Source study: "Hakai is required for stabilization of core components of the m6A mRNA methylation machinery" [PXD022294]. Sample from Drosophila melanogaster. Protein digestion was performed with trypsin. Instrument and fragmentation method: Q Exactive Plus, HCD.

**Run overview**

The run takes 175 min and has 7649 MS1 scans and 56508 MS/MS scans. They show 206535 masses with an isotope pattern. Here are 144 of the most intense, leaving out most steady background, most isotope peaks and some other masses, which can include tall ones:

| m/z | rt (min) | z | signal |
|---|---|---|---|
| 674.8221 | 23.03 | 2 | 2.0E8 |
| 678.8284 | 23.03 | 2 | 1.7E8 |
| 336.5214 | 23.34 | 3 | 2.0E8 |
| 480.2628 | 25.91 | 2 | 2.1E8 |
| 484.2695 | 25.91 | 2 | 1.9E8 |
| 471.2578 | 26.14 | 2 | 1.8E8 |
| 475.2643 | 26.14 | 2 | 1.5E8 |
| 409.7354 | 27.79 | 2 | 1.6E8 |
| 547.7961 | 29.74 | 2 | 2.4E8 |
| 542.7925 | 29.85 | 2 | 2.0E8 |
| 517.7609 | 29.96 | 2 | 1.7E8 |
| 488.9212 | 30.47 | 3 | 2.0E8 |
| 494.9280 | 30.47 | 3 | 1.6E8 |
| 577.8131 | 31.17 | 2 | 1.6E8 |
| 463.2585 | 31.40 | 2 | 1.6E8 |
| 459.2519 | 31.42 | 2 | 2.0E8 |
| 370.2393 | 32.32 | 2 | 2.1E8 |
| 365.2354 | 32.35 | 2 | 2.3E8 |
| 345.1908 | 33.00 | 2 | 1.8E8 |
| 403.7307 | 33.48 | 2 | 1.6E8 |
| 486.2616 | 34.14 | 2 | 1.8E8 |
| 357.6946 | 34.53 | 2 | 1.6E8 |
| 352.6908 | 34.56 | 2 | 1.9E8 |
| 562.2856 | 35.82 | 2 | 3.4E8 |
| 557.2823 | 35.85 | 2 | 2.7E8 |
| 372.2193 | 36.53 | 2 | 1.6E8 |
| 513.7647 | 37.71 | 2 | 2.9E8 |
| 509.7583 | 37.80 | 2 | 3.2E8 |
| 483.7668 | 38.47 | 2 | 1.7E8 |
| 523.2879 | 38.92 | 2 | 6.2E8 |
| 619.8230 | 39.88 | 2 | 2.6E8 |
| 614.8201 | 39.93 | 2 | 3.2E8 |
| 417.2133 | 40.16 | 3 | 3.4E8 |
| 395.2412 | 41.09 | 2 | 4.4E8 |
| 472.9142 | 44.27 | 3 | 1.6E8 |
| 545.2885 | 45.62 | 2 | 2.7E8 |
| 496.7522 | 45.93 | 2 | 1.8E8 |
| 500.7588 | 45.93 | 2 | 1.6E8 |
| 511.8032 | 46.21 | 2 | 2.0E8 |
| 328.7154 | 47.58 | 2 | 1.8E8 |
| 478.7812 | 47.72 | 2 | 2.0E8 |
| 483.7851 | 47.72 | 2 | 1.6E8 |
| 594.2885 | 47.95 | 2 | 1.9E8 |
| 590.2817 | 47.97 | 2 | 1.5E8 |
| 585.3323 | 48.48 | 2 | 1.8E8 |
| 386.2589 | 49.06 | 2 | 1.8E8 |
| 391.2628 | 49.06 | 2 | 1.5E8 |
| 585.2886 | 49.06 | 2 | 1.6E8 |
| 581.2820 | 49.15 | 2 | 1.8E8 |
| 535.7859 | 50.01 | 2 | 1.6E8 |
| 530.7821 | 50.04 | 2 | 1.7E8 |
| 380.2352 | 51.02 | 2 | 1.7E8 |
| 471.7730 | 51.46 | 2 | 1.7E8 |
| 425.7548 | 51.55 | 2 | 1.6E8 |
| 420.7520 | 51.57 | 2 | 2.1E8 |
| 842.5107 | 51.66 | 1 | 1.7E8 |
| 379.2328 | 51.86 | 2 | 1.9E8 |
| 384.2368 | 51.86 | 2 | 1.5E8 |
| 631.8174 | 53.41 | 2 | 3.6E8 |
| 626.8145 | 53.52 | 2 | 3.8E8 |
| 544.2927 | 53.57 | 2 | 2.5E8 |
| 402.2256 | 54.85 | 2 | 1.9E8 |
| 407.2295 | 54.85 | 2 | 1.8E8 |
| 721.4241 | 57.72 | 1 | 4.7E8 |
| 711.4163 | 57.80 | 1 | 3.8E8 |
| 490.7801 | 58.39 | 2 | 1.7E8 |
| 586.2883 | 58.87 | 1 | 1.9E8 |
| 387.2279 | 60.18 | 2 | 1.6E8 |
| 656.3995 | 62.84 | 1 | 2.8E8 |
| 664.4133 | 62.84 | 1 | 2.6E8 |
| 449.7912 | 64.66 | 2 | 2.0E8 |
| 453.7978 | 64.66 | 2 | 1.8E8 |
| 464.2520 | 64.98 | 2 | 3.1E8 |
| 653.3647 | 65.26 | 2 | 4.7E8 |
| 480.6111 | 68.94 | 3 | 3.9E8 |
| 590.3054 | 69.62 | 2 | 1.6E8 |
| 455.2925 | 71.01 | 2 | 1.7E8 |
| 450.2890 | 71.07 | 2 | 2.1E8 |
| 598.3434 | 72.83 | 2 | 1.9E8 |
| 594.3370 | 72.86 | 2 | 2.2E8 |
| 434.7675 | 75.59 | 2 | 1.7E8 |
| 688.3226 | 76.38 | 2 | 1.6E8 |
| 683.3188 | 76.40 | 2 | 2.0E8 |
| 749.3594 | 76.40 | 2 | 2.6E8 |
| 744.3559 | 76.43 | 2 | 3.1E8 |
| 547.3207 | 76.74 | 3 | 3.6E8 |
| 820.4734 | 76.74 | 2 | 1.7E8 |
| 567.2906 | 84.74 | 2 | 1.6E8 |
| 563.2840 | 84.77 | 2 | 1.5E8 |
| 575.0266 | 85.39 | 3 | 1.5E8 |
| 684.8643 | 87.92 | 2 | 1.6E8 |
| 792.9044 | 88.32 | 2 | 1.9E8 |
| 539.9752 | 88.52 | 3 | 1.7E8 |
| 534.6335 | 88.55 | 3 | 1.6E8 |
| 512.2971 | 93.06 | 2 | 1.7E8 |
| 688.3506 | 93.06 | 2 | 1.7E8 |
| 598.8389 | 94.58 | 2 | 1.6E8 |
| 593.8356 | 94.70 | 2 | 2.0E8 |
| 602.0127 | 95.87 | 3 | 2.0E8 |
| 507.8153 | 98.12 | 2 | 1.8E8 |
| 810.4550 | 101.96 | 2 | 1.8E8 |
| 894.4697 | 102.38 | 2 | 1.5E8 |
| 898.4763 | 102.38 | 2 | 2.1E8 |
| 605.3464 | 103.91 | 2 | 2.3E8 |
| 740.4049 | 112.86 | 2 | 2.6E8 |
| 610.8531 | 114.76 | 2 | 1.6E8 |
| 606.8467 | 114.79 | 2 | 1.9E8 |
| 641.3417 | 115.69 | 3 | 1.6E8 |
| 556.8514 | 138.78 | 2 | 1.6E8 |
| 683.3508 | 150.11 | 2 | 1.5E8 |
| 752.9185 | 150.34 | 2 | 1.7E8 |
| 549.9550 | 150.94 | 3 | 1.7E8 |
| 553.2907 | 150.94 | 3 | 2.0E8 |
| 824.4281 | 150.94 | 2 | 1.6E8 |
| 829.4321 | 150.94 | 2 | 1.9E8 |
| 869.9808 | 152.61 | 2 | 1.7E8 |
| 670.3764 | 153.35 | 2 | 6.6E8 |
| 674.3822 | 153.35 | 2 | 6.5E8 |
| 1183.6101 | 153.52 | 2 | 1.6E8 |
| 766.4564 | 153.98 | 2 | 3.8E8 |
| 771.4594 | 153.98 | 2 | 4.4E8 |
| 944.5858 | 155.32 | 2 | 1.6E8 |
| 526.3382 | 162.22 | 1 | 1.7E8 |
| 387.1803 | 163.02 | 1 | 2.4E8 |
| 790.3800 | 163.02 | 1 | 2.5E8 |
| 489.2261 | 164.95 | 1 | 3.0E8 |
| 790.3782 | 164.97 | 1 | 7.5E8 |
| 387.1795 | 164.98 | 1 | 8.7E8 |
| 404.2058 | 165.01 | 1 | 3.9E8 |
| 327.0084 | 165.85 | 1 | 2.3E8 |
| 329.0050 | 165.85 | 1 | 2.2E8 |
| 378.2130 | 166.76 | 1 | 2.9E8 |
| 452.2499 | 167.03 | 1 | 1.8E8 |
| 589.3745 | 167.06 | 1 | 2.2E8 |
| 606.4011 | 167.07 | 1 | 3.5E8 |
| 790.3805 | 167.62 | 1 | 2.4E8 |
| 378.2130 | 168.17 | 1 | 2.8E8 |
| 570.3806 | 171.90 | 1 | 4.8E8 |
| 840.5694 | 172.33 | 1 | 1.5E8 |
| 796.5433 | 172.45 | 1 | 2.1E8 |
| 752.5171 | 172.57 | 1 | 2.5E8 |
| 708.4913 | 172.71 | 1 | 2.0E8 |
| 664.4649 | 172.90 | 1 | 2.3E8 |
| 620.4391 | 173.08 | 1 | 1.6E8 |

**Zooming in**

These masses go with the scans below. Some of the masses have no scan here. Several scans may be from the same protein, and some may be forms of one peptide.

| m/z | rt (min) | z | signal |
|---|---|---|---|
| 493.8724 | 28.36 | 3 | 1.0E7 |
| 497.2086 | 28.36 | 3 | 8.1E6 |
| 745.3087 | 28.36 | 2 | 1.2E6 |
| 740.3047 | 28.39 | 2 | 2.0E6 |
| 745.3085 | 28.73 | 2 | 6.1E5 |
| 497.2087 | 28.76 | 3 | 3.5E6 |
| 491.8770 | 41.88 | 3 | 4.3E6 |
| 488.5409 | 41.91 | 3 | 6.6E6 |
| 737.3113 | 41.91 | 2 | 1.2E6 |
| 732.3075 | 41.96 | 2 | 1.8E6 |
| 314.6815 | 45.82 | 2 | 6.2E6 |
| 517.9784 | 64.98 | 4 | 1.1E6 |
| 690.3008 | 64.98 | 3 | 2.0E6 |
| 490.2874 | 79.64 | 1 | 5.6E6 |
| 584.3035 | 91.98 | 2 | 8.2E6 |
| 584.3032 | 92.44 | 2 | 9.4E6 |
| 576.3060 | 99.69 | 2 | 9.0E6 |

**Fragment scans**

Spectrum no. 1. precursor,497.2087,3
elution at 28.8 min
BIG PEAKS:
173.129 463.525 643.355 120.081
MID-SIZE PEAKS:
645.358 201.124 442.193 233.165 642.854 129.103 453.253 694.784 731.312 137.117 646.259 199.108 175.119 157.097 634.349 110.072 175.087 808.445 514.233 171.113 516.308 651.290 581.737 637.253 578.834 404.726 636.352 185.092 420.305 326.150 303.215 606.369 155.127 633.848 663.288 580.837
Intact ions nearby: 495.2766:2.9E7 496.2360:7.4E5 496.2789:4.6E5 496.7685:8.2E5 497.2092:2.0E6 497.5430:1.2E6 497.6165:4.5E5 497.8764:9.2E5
Peaks accounted for: 514.233 y3 +C(+125.05)TR(+10.01); 651.290 y4 +H; 326.150 y4(2+); 581.737 y8(2+); 646.259 y9(2+) +E; 694.784 y10(2+) +P; 463.525 y10(3+); 199.108 b2 +TP; 442.193 b4 +EN; 637.253 y9-H2O(2+); 171.113 a2; 110.072 imm. H
Top candidate: TPENM(+15.99)SYHC(+125.05)TR(+10.01)
Confidence: 99%
Other contenders: none close
Protein: Lysosome-associated membrane glycoprotein 5 (Lamp1, Q8SZP0)

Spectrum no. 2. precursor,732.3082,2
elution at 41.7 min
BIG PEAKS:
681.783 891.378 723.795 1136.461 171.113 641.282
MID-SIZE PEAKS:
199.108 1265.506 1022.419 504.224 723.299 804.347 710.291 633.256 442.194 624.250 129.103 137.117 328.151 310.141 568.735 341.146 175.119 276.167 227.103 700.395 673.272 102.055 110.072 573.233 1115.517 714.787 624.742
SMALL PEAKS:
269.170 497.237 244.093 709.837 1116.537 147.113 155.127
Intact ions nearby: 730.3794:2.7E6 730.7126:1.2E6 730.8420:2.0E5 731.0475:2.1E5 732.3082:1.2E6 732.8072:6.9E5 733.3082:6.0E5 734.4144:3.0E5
Against scan 1, the neutral mass is about 26.00 Da lighter. The peaks in common include scan 1's b2 and b4. Moved by the same mass, divided by the ion's charge: scan 1's y8(2+) to 568.735, y9(2+) to 633.256, y10(2+) to 681.783.
Peaks accounted for: 175.119 y1 +R; 276.167 y2 +T; 504.224 y3 +C(+125.05); 641.282 y4 +H; 804.347 y5 +Y; 891.378 y6 +S; 1022.419 y7 +M; 1136.461 y8 +N; 568.735 y8(2+); 1265.506 y9 +E; 633.256 y9(2+); 681.783 y10(2+) +P; 199.108 b2 +TP; 328.151 b3 +E; 442.194 b4 +N; 573.233 b5 +M; 624.742 y9-NH3(2+); 673.272 y10-NH3(2+); 310.141 b3-H2O; 171.113 a2; 723.299 precursor-H2O(2+); 723.795 precursor-NH3(2+); 227.103 internal PE; 244.093 internal EN; 341.146 internal PEN; 102.055 imm. E; 110.072 imm. H
Top candidate: TPENMSYHC(+125.05)TR
Confidence: 99%
Other contenders: none close
Protein: Lysosome-associated membrane glycoprotein 5 (Lamp1, Q8SZP0)

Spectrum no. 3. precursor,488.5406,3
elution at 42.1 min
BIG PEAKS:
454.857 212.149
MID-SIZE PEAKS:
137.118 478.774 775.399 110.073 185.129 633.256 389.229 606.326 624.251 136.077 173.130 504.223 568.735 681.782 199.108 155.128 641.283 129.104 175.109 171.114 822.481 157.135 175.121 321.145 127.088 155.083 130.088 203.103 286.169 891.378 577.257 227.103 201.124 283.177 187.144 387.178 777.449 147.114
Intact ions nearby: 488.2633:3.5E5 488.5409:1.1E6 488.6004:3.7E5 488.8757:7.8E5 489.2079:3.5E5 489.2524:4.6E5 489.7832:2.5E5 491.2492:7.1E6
Same neutral mass as scan 2, in a different charge state and at about the same time. Recurring here: that scan's b2, y1, y3, y4, y6, y8(2+), y9(2+) and y10(2+).
Peaks accounted for: 175.121 y1 +R; 504.223 y3 +C(+125.05)T; 641.283 y4 +H; 321.145 y4(2+); 891.378 y6 +SY; 568.735 y8(2+) +NM; 633.256 y9(2+) +E; 681.782 y10(2+) +P; 454.857 y10(3+); 199.108 b2 +TP; 624.251 y4-NH3; 171.114 a2; 110.073 imm. H; 136.077 imm. Y
Top candidate: TPENMSYHC(+125.05)TR
Confidence: 99%
Other contenders: none close
Protein: Lysosome-associated membrane glycoprotein 5 (Lamp1, Q8SZP0)

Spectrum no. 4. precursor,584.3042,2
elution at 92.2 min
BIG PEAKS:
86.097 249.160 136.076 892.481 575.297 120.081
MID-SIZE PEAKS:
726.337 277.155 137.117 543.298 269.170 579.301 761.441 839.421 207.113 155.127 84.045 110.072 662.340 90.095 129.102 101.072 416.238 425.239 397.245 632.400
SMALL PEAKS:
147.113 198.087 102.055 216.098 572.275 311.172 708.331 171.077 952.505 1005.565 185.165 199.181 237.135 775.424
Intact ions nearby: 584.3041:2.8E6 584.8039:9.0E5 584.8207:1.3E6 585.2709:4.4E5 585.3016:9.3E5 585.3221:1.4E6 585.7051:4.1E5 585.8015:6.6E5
Peaks accounted for: 155.127 y1 +K(+8.01); 269.170 y2 +N; 416.238 y3 +F; 579.301 y4 +Y; 726.337 y5 +M(+15.99); 839.421 y6 +I; 952.505 y7 +L; 216.098 b2 +QS; 137.117 y1-H2O; 662.340 y5-CH4SO; 775.424 y6-CH4SO; 198.087 b2-H2O; 311.172 b3-H2O; 425.239 b4-NH3; 572.275 b5-NH3; 101.072 a1; 575.297 precursor-H2O(2+); 84.045 imm. Q-NH3; 86.097 imm. L/I; 120.081 imm. F; 136.076 imm. Y
Top candidate: QSLIM(+15.99)YFNK(+8.01)
Confidence: 99%
Other contenders: none close
Protein: Lysosome-associated membrane glycoprotein 5 (Lamp1, Q8SZP0)

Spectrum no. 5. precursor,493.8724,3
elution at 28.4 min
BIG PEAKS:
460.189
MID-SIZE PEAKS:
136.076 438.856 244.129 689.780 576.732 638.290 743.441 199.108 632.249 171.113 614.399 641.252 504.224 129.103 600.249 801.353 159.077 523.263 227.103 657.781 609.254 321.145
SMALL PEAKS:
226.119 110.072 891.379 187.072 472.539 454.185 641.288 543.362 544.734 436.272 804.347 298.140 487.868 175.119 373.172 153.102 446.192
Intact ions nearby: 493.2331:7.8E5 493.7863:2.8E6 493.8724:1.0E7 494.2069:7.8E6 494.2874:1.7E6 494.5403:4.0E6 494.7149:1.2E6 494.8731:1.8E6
Against scan 1, the neutral mass is about 10.01 Da lighter. Recurring here: that scan's b2. Shifted by that mass, divided by the ion's charge: that scan's y3 to 504.224, y4 to 641.288, y4(2+) to 321.145, y8(2+) to 576.732, y9(2+) to 641.252.
Peaks accounted for: 175.119 y1 +R; 504.224 y3 +C(+125.05)T; 641.288 y4 +H; 321.145 y4(2+); 804.347 y5 +Y; 891.379 y6 +S; 446.192 y6(2+); 576.732 y8(2+) +NM(+15.99); 641.252 y9(2+) +E; 689.780 y10(2+) +P; 460.189 y10(3+); 199.108 b2 +TP; 544.734 y8-CH4SO(2+); 609.254 y9-CH4SO(2+); 632.249 y9-H2O(2+); 657.781 y10-CH4SO(2+); 171.113 a2; 472.539 precursor-CH4SO(3+); 487.868 precursor-H2O(3+); 110.072 imm. H; 136.076 imm. Y
Top candidate: TPENM(+15.99)SYHC(+125.05)TR
Confidence: 99%
Other contenders: none close
Protein: Lysosome-associated membrane glycoprotein 5 (Lamp1, Q8SZP0)
Likely co-fragmented peptide: DKEAAIIAR, charge 2, m/z 493.79; its peaks: 244.129 b2; 373.172 b3; 543.362 y5; 614.399 y6; 743.441 y7

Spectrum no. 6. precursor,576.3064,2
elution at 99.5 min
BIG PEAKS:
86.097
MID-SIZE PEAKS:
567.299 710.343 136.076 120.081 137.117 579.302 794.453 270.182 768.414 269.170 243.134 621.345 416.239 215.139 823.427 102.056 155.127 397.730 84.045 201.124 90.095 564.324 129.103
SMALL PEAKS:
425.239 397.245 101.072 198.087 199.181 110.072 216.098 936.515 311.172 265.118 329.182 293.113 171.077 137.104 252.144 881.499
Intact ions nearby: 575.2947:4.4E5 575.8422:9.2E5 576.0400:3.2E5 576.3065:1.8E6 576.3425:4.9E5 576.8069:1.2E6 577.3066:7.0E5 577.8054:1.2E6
Against scan 4, the neutral mass is about 16.00 Da lighter. The peaks in common include that scan's b2, y1, y2, y3 and y4. Shifted by that mass: scan 4's y5 to 710.343, y6 to 823.427, y7 to 936.515.
Peaks accounted for: 155.127 y1 +K(+8.01); 269.170 y2 +N; 416.239 y3 +F; 579.302 y4 +Y; 710.343 y5 +M; 823.427 y6 +I; 936.515 y7 +L; 216.098 b2 +QS; 329.182 b3 +L; 137.117 y1-H2O; 252.144 y2-NH3; 198.087 b2-H2O; 311.172 b3-H2O; 425.239 b4-NH3; 101.072 a1; 567.299 precursor-H2O(2+); 201.124 internal SL; 84.045 imm. Q-NH3; 86.097 imm. L/I; 120.081 imm. F; 136.076 imm. Y
Top candidate: QSLIMYFNK(+8.01)
Confidence: 99%
Other contenders: none close
Protein: Lysosome-associated membrane glycoprotein 5 (Lamp1, Q8SZP0)

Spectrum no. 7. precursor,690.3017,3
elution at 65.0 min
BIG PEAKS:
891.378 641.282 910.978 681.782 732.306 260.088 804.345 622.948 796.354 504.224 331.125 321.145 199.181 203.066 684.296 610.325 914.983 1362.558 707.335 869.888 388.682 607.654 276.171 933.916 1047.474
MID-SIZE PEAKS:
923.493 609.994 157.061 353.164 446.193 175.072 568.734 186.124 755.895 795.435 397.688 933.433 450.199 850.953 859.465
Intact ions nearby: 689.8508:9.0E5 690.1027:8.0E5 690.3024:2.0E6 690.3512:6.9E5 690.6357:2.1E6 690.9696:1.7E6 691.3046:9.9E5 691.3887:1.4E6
Against scan 2, this peptide measures about 605.28 Da heavier. The peaks in common include scan 2's y2, y3, y4, y5, y6, y8(2+) and y10(2+). Moved by the same mass: that scan's b3 to 933.433 (b9 here), b4 to 1047.474 (b10 here).
Peaks accounted for: 276.171 y2 +TR; 504.224 y3 +C(+125.05); 641.282 y4 +H; 321.145 y4(2+); 804.345 y5 +Y; 891.378 y6 +S; 446.193 y6(2+); 568.734 y8(2+) +NM; 1362.558 y10 +PE; 681.782 y10(2+); 732.306 y11(2+) +T; 796.354 y12(2+) +K; 869.888 y13(2+) +F; 933.916 y15(2+) +GA; 622.948 y15(3+); 203.066 b2 +SD; 260.088 b3 +G; 331.125 b4 +A; 707.335 b7 +FKT; 933.433 b9 +PE; 1047.474 b10 +N; 175.072 a2; 684.296 precursor-H2O(3+)
Top candidate: SDGAFKTPENMSYHC(+125.05)TR
Confidence: 99%
Other contenders: none close
Protein: Lysosome-associated membrane glycoprotein 5 (Lamp1, Q8SZP0)

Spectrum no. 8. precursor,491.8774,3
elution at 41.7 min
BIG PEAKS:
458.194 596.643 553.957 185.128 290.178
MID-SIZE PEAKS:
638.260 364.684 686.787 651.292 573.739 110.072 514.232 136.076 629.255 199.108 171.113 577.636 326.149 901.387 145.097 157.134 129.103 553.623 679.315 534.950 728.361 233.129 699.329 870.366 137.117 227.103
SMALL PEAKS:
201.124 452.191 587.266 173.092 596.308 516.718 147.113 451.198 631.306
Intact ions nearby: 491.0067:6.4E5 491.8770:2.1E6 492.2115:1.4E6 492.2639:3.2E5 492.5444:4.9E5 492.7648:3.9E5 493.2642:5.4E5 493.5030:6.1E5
Against scan 2, the neutral mass is about 10.01 Da heavier. Shared peaks include that scan's b2. Shifted by that mass, divided by the ion's charge: that scan's y1 to 185.128, y3 to 514.232, y4 to 651.292, y6 to 901.387, y8(2+) to 573.739.
Peaks accounted for: 185.128 y1 +R(+10.01); 514.232 y3 +C(+125.05)T; 651.292 y4 +H; 326.149 y4(2+); 901.387 y6 +SY; 451.198 y6(2+); 516.718 y7(2+) +M; 573.739 y8(2+) +N; 638.260 y9(2+) +E; 686.787 y10(2+) +P; 458.194 y10(3+); 199.108 b2 +TP; 629.255 y9-H2O(2+); 171.113 a2; 110.072 imm. H; 136.076 imm. Y
Top candidate: TPENMSYHC(+125.05)TR(+10.01)
Confidence: 99%
Other contenders: none close
Protein: Lysosome-associated membrane glycoprotein 5 (Lamp1, Q8SZP0)

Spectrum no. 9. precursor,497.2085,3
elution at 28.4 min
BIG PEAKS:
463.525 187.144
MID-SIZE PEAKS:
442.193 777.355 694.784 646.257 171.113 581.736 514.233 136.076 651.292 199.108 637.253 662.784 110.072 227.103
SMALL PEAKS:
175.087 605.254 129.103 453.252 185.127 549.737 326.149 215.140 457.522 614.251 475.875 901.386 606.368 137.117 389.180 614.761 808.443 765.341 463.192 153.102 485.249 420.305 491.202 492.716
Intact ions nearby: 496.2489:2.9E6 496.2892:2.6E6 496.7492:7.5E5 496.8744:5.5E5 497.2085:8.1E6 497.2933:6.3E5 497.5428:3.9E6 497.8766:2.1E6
Same precursor as scan 1 and at about the same time. Recurring here: that scan's b4, y3, y4, y4(2+), y8(2+), y9(2+), y10(2+) and y10(3+).
Peaks accounted for: 185.127 y1 +R(+10.01); 514.233 y3 +C(+125.05)T; 651.292 y4 +H; 326.149 y4(2+); 901.386 y6 +SY; 581.736 y8(2+) +NM(+15.99); 646.257 y9(2+) +E; 694.784 y10(2+) +P; 463.525 y10(3+); 199.108 b2 +TP; 442.193 b4 +EN; 549.737 y8-CH4SO(2+); 637.253 y9-H2O(2+); 662.784 y10-CH4SO(2+); 171.113 a2; 475.875 precursor-CH4SO(3+); 491.202 precursor-H2O(3+); 227.103 internal PE; 110.072 imm. H; 136.076 imm. Y
Top candidate: TPENM(+15.99)SYHC(+125.05)TR(+10.01)
Confidence: 99%
Other contenders: none close
Protein: Lysosome-associated membrane glycoprotein 5 (Lamp1, Q8SZP0)

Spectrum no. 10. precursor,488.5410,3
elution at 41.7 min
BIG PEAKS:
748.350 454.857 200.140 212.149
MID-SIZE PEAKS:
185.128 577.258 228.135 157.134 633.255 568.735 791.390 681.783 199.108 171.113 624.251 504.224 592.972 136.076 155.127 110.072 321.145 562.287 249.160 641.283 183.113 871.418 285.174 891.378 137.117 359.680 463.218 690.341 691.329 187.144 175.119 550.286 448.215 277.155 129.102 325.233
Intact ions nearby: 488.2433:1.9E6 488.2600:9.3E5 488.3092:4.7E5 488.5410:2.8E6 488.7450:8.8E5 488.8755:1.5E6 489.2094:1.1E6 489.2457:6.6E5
The same neutral mass as scan 2, in a different charge state and at about the same time. Recurring here: scan 2's b2, y1, y3, y4, y6, y8(2+), y9(2+) and y10(2+).
Peaks accounted for: 175.119 y1 +R; 504.224 y3 +C(+125.05)T; 641.283 y4 +H; 321.145 y4(2+); 891.378 y6 +SY; 568.735 y8(2+) +NM; 633.255 y9(2+) +E; 681.783 y10(2+) +P; 454.857 y10(3+); 199.108 b2 +TP; 624.251 y4-NH3; 171.113 a2; 110.072 imm. H; 136.076 imm. Y
Top candidate: TPENMSYHC(+125.05)TR
Confidence: 99%
Other contenders: none close
Protein: Lysosome-associated membrane glycoprotein 5 (Lamp1, Q8SZP0)

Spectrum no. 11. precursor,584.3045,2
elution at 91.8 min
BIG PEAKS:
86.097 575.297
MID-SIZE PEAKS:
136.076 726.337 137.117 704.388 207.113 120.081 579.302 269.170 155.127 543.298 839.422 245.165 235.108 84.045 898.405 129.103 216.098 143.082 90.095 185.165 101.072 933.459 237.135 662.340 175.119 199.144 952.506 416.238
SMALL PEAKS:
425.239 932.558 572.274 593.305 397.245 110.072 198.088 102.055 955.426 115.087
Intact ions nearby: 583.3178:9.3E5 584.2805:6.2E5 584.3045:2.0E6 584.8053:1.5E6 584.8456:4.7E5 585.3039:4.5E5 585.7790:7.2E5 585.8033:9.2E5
The same precursor as scan 4 and at about the same time. The peaks in common include scan 4's b2, y1, y2, y3, y4, y5, y6 and y7.
Peaks accounted for: 155.127 y1 +K(+8.01); 269.170 y2 +N; 416.238 y3 +F; 579.302 y4 +Y; 726.337 y5 +M(+15.99); 839.422 y6 +I; 952.506 y7 +L; 216.098 b2 +QS; 137.117 y1-H2O; 662.340 y5-CH4SO; 198.088 b2-H2O; 425.239 b4-NH3; 572.274 b5-NH3; 101.072 a1; 575.297 precursor-H2O(2+); 84.045 imm. Q-NH3; 86.097 imm. L/I; 120.081 imm. F; 136.076 imm. Y
Top candidate: QSLIM(+15.99)YFNK(+8.01)
Confidence: 99%
Other contenders: none close
Protein: Lysosome-associated membrane glycoprotein 5 (Lamp1, Q8SZP0)

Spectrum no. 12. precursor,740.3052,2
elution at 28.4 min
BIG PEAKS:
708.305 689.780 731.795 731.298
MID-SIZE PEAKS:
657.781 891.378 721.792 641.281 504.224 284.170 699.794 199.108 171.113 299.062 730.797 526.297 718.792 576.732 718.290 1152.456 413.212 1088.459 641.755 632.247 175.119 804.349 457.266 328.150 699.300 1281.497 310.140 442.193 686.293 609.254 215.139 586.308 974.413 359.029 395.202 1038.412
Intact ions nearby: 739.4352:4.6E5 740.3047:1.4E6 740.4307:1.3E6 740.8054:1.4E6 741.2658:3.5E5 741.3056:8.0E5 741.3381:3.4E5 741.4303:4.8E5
The same neutral mass as scan 5, in a different charge state and at about the same time. The peaks in common include that scan's b2, y1, y3, y4, y5, y6, y8(2+) and y10(2+).
Peaks accounted for: 175.119 y1 +R; 504.224 y3 +C(+125.05)T; 641.281 y4 +H; 804.349 y5 +Y; 891.378 y6 +S; 1038.412 y7 +M(+15.99); 1152.456 y8 +N; 576.732 y8(2+); 1281.497 y9 +E; 689.780 y10(2+) +P; 199.108 b2 +TP; 328.150 b3 +E; 442.193 b4 +N; 974.413 y7-CH4SO; 1088.459 y8-CH4SO; 632.247 y9-H2O(2+); 657.781 y10-CH4SO(2+); 310.140 b3-H2O; 171.113 a2; 708.305 precursor-CH4SO(2+); 731.298 precursor-H2O(2+); 731.795 precursor-NH3(2+)
Top candidate: TPENM(+15.99)SYHC(+125.05)TR
Confidence: 99%
Other contenders: none close
Protein: Lysosome-associated membrane glycoprotein 5 (Lamp1, Q8SZP0)

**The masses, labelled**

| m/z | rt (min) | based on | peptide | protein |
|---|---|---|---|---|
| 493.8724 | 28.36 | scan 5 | TPENM(+15.99)SYHC(+125.05)TR | Lamp1 |
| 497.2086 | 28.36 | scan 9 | TPENM(+15.99)SYHC(+125.05)TR(+10.01) | Lamp1 |
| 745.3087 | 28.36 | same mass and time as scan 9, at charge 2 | TPENM(+15.99)SYHC(+125.05)TR(+10.01) | Lamp1 |
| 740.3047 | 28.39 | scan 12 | TPENM(+15.99)SYHC(+125.05)TR | Lamp1 |
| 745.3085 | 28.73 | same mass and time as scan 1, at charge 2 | TPENM(+15.99)SYHC(+125.05)TR(+10.01) | Lamp1 |
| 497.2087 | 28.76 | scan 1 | TPENM(+15.99)SYHC(+125.05)TR(+10.01) | Lamp1 |
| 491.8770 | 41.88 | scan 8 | TPENMSYHC(+125.05)TR(+10.01) | Lamp1 |
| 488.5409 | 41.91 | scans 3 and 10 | TPENMSYHC(+125.05)TR | Lamp1 |
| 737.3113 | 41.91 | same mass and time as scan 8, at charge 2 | TPENMSYHC(+125.05)TR(+10.01) | Lamp1 |
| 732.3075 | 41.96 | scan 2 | TPENMSYHC(+125.05)TR | Lamp1 |
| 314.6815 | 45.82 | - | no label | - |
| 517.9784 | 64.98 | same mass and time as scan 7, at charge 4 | SDGAFKTPENMSYHC(+125.05)TR | Lamp1 |
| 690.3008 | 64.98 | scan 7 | SDGAFKTPENMSYHC(+125.05)TR | Lamp1 |
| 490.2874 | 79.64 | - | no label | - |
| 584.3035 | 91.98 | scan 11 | QSLIM(+15.99)YFNK(+8.01) | Lamp1 |
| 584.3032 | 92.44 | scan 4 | QSLIM(+15.99)YFNK(+8.01) | Lamp1 |
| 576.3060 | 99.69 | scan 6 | QSLIMYFNK(+8.01) | Lamp1 |

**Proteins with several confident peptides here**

- Scans 1, 2, 3, 4, 5, 6, 7, 8, 9, 10, 11 and 12: 3 peptides of Lysosome-associated membrane glycoprotein 5 (Lamp1, Q8SZP0). These scans cover residues 172-180 and 216-232 of its 318 residues.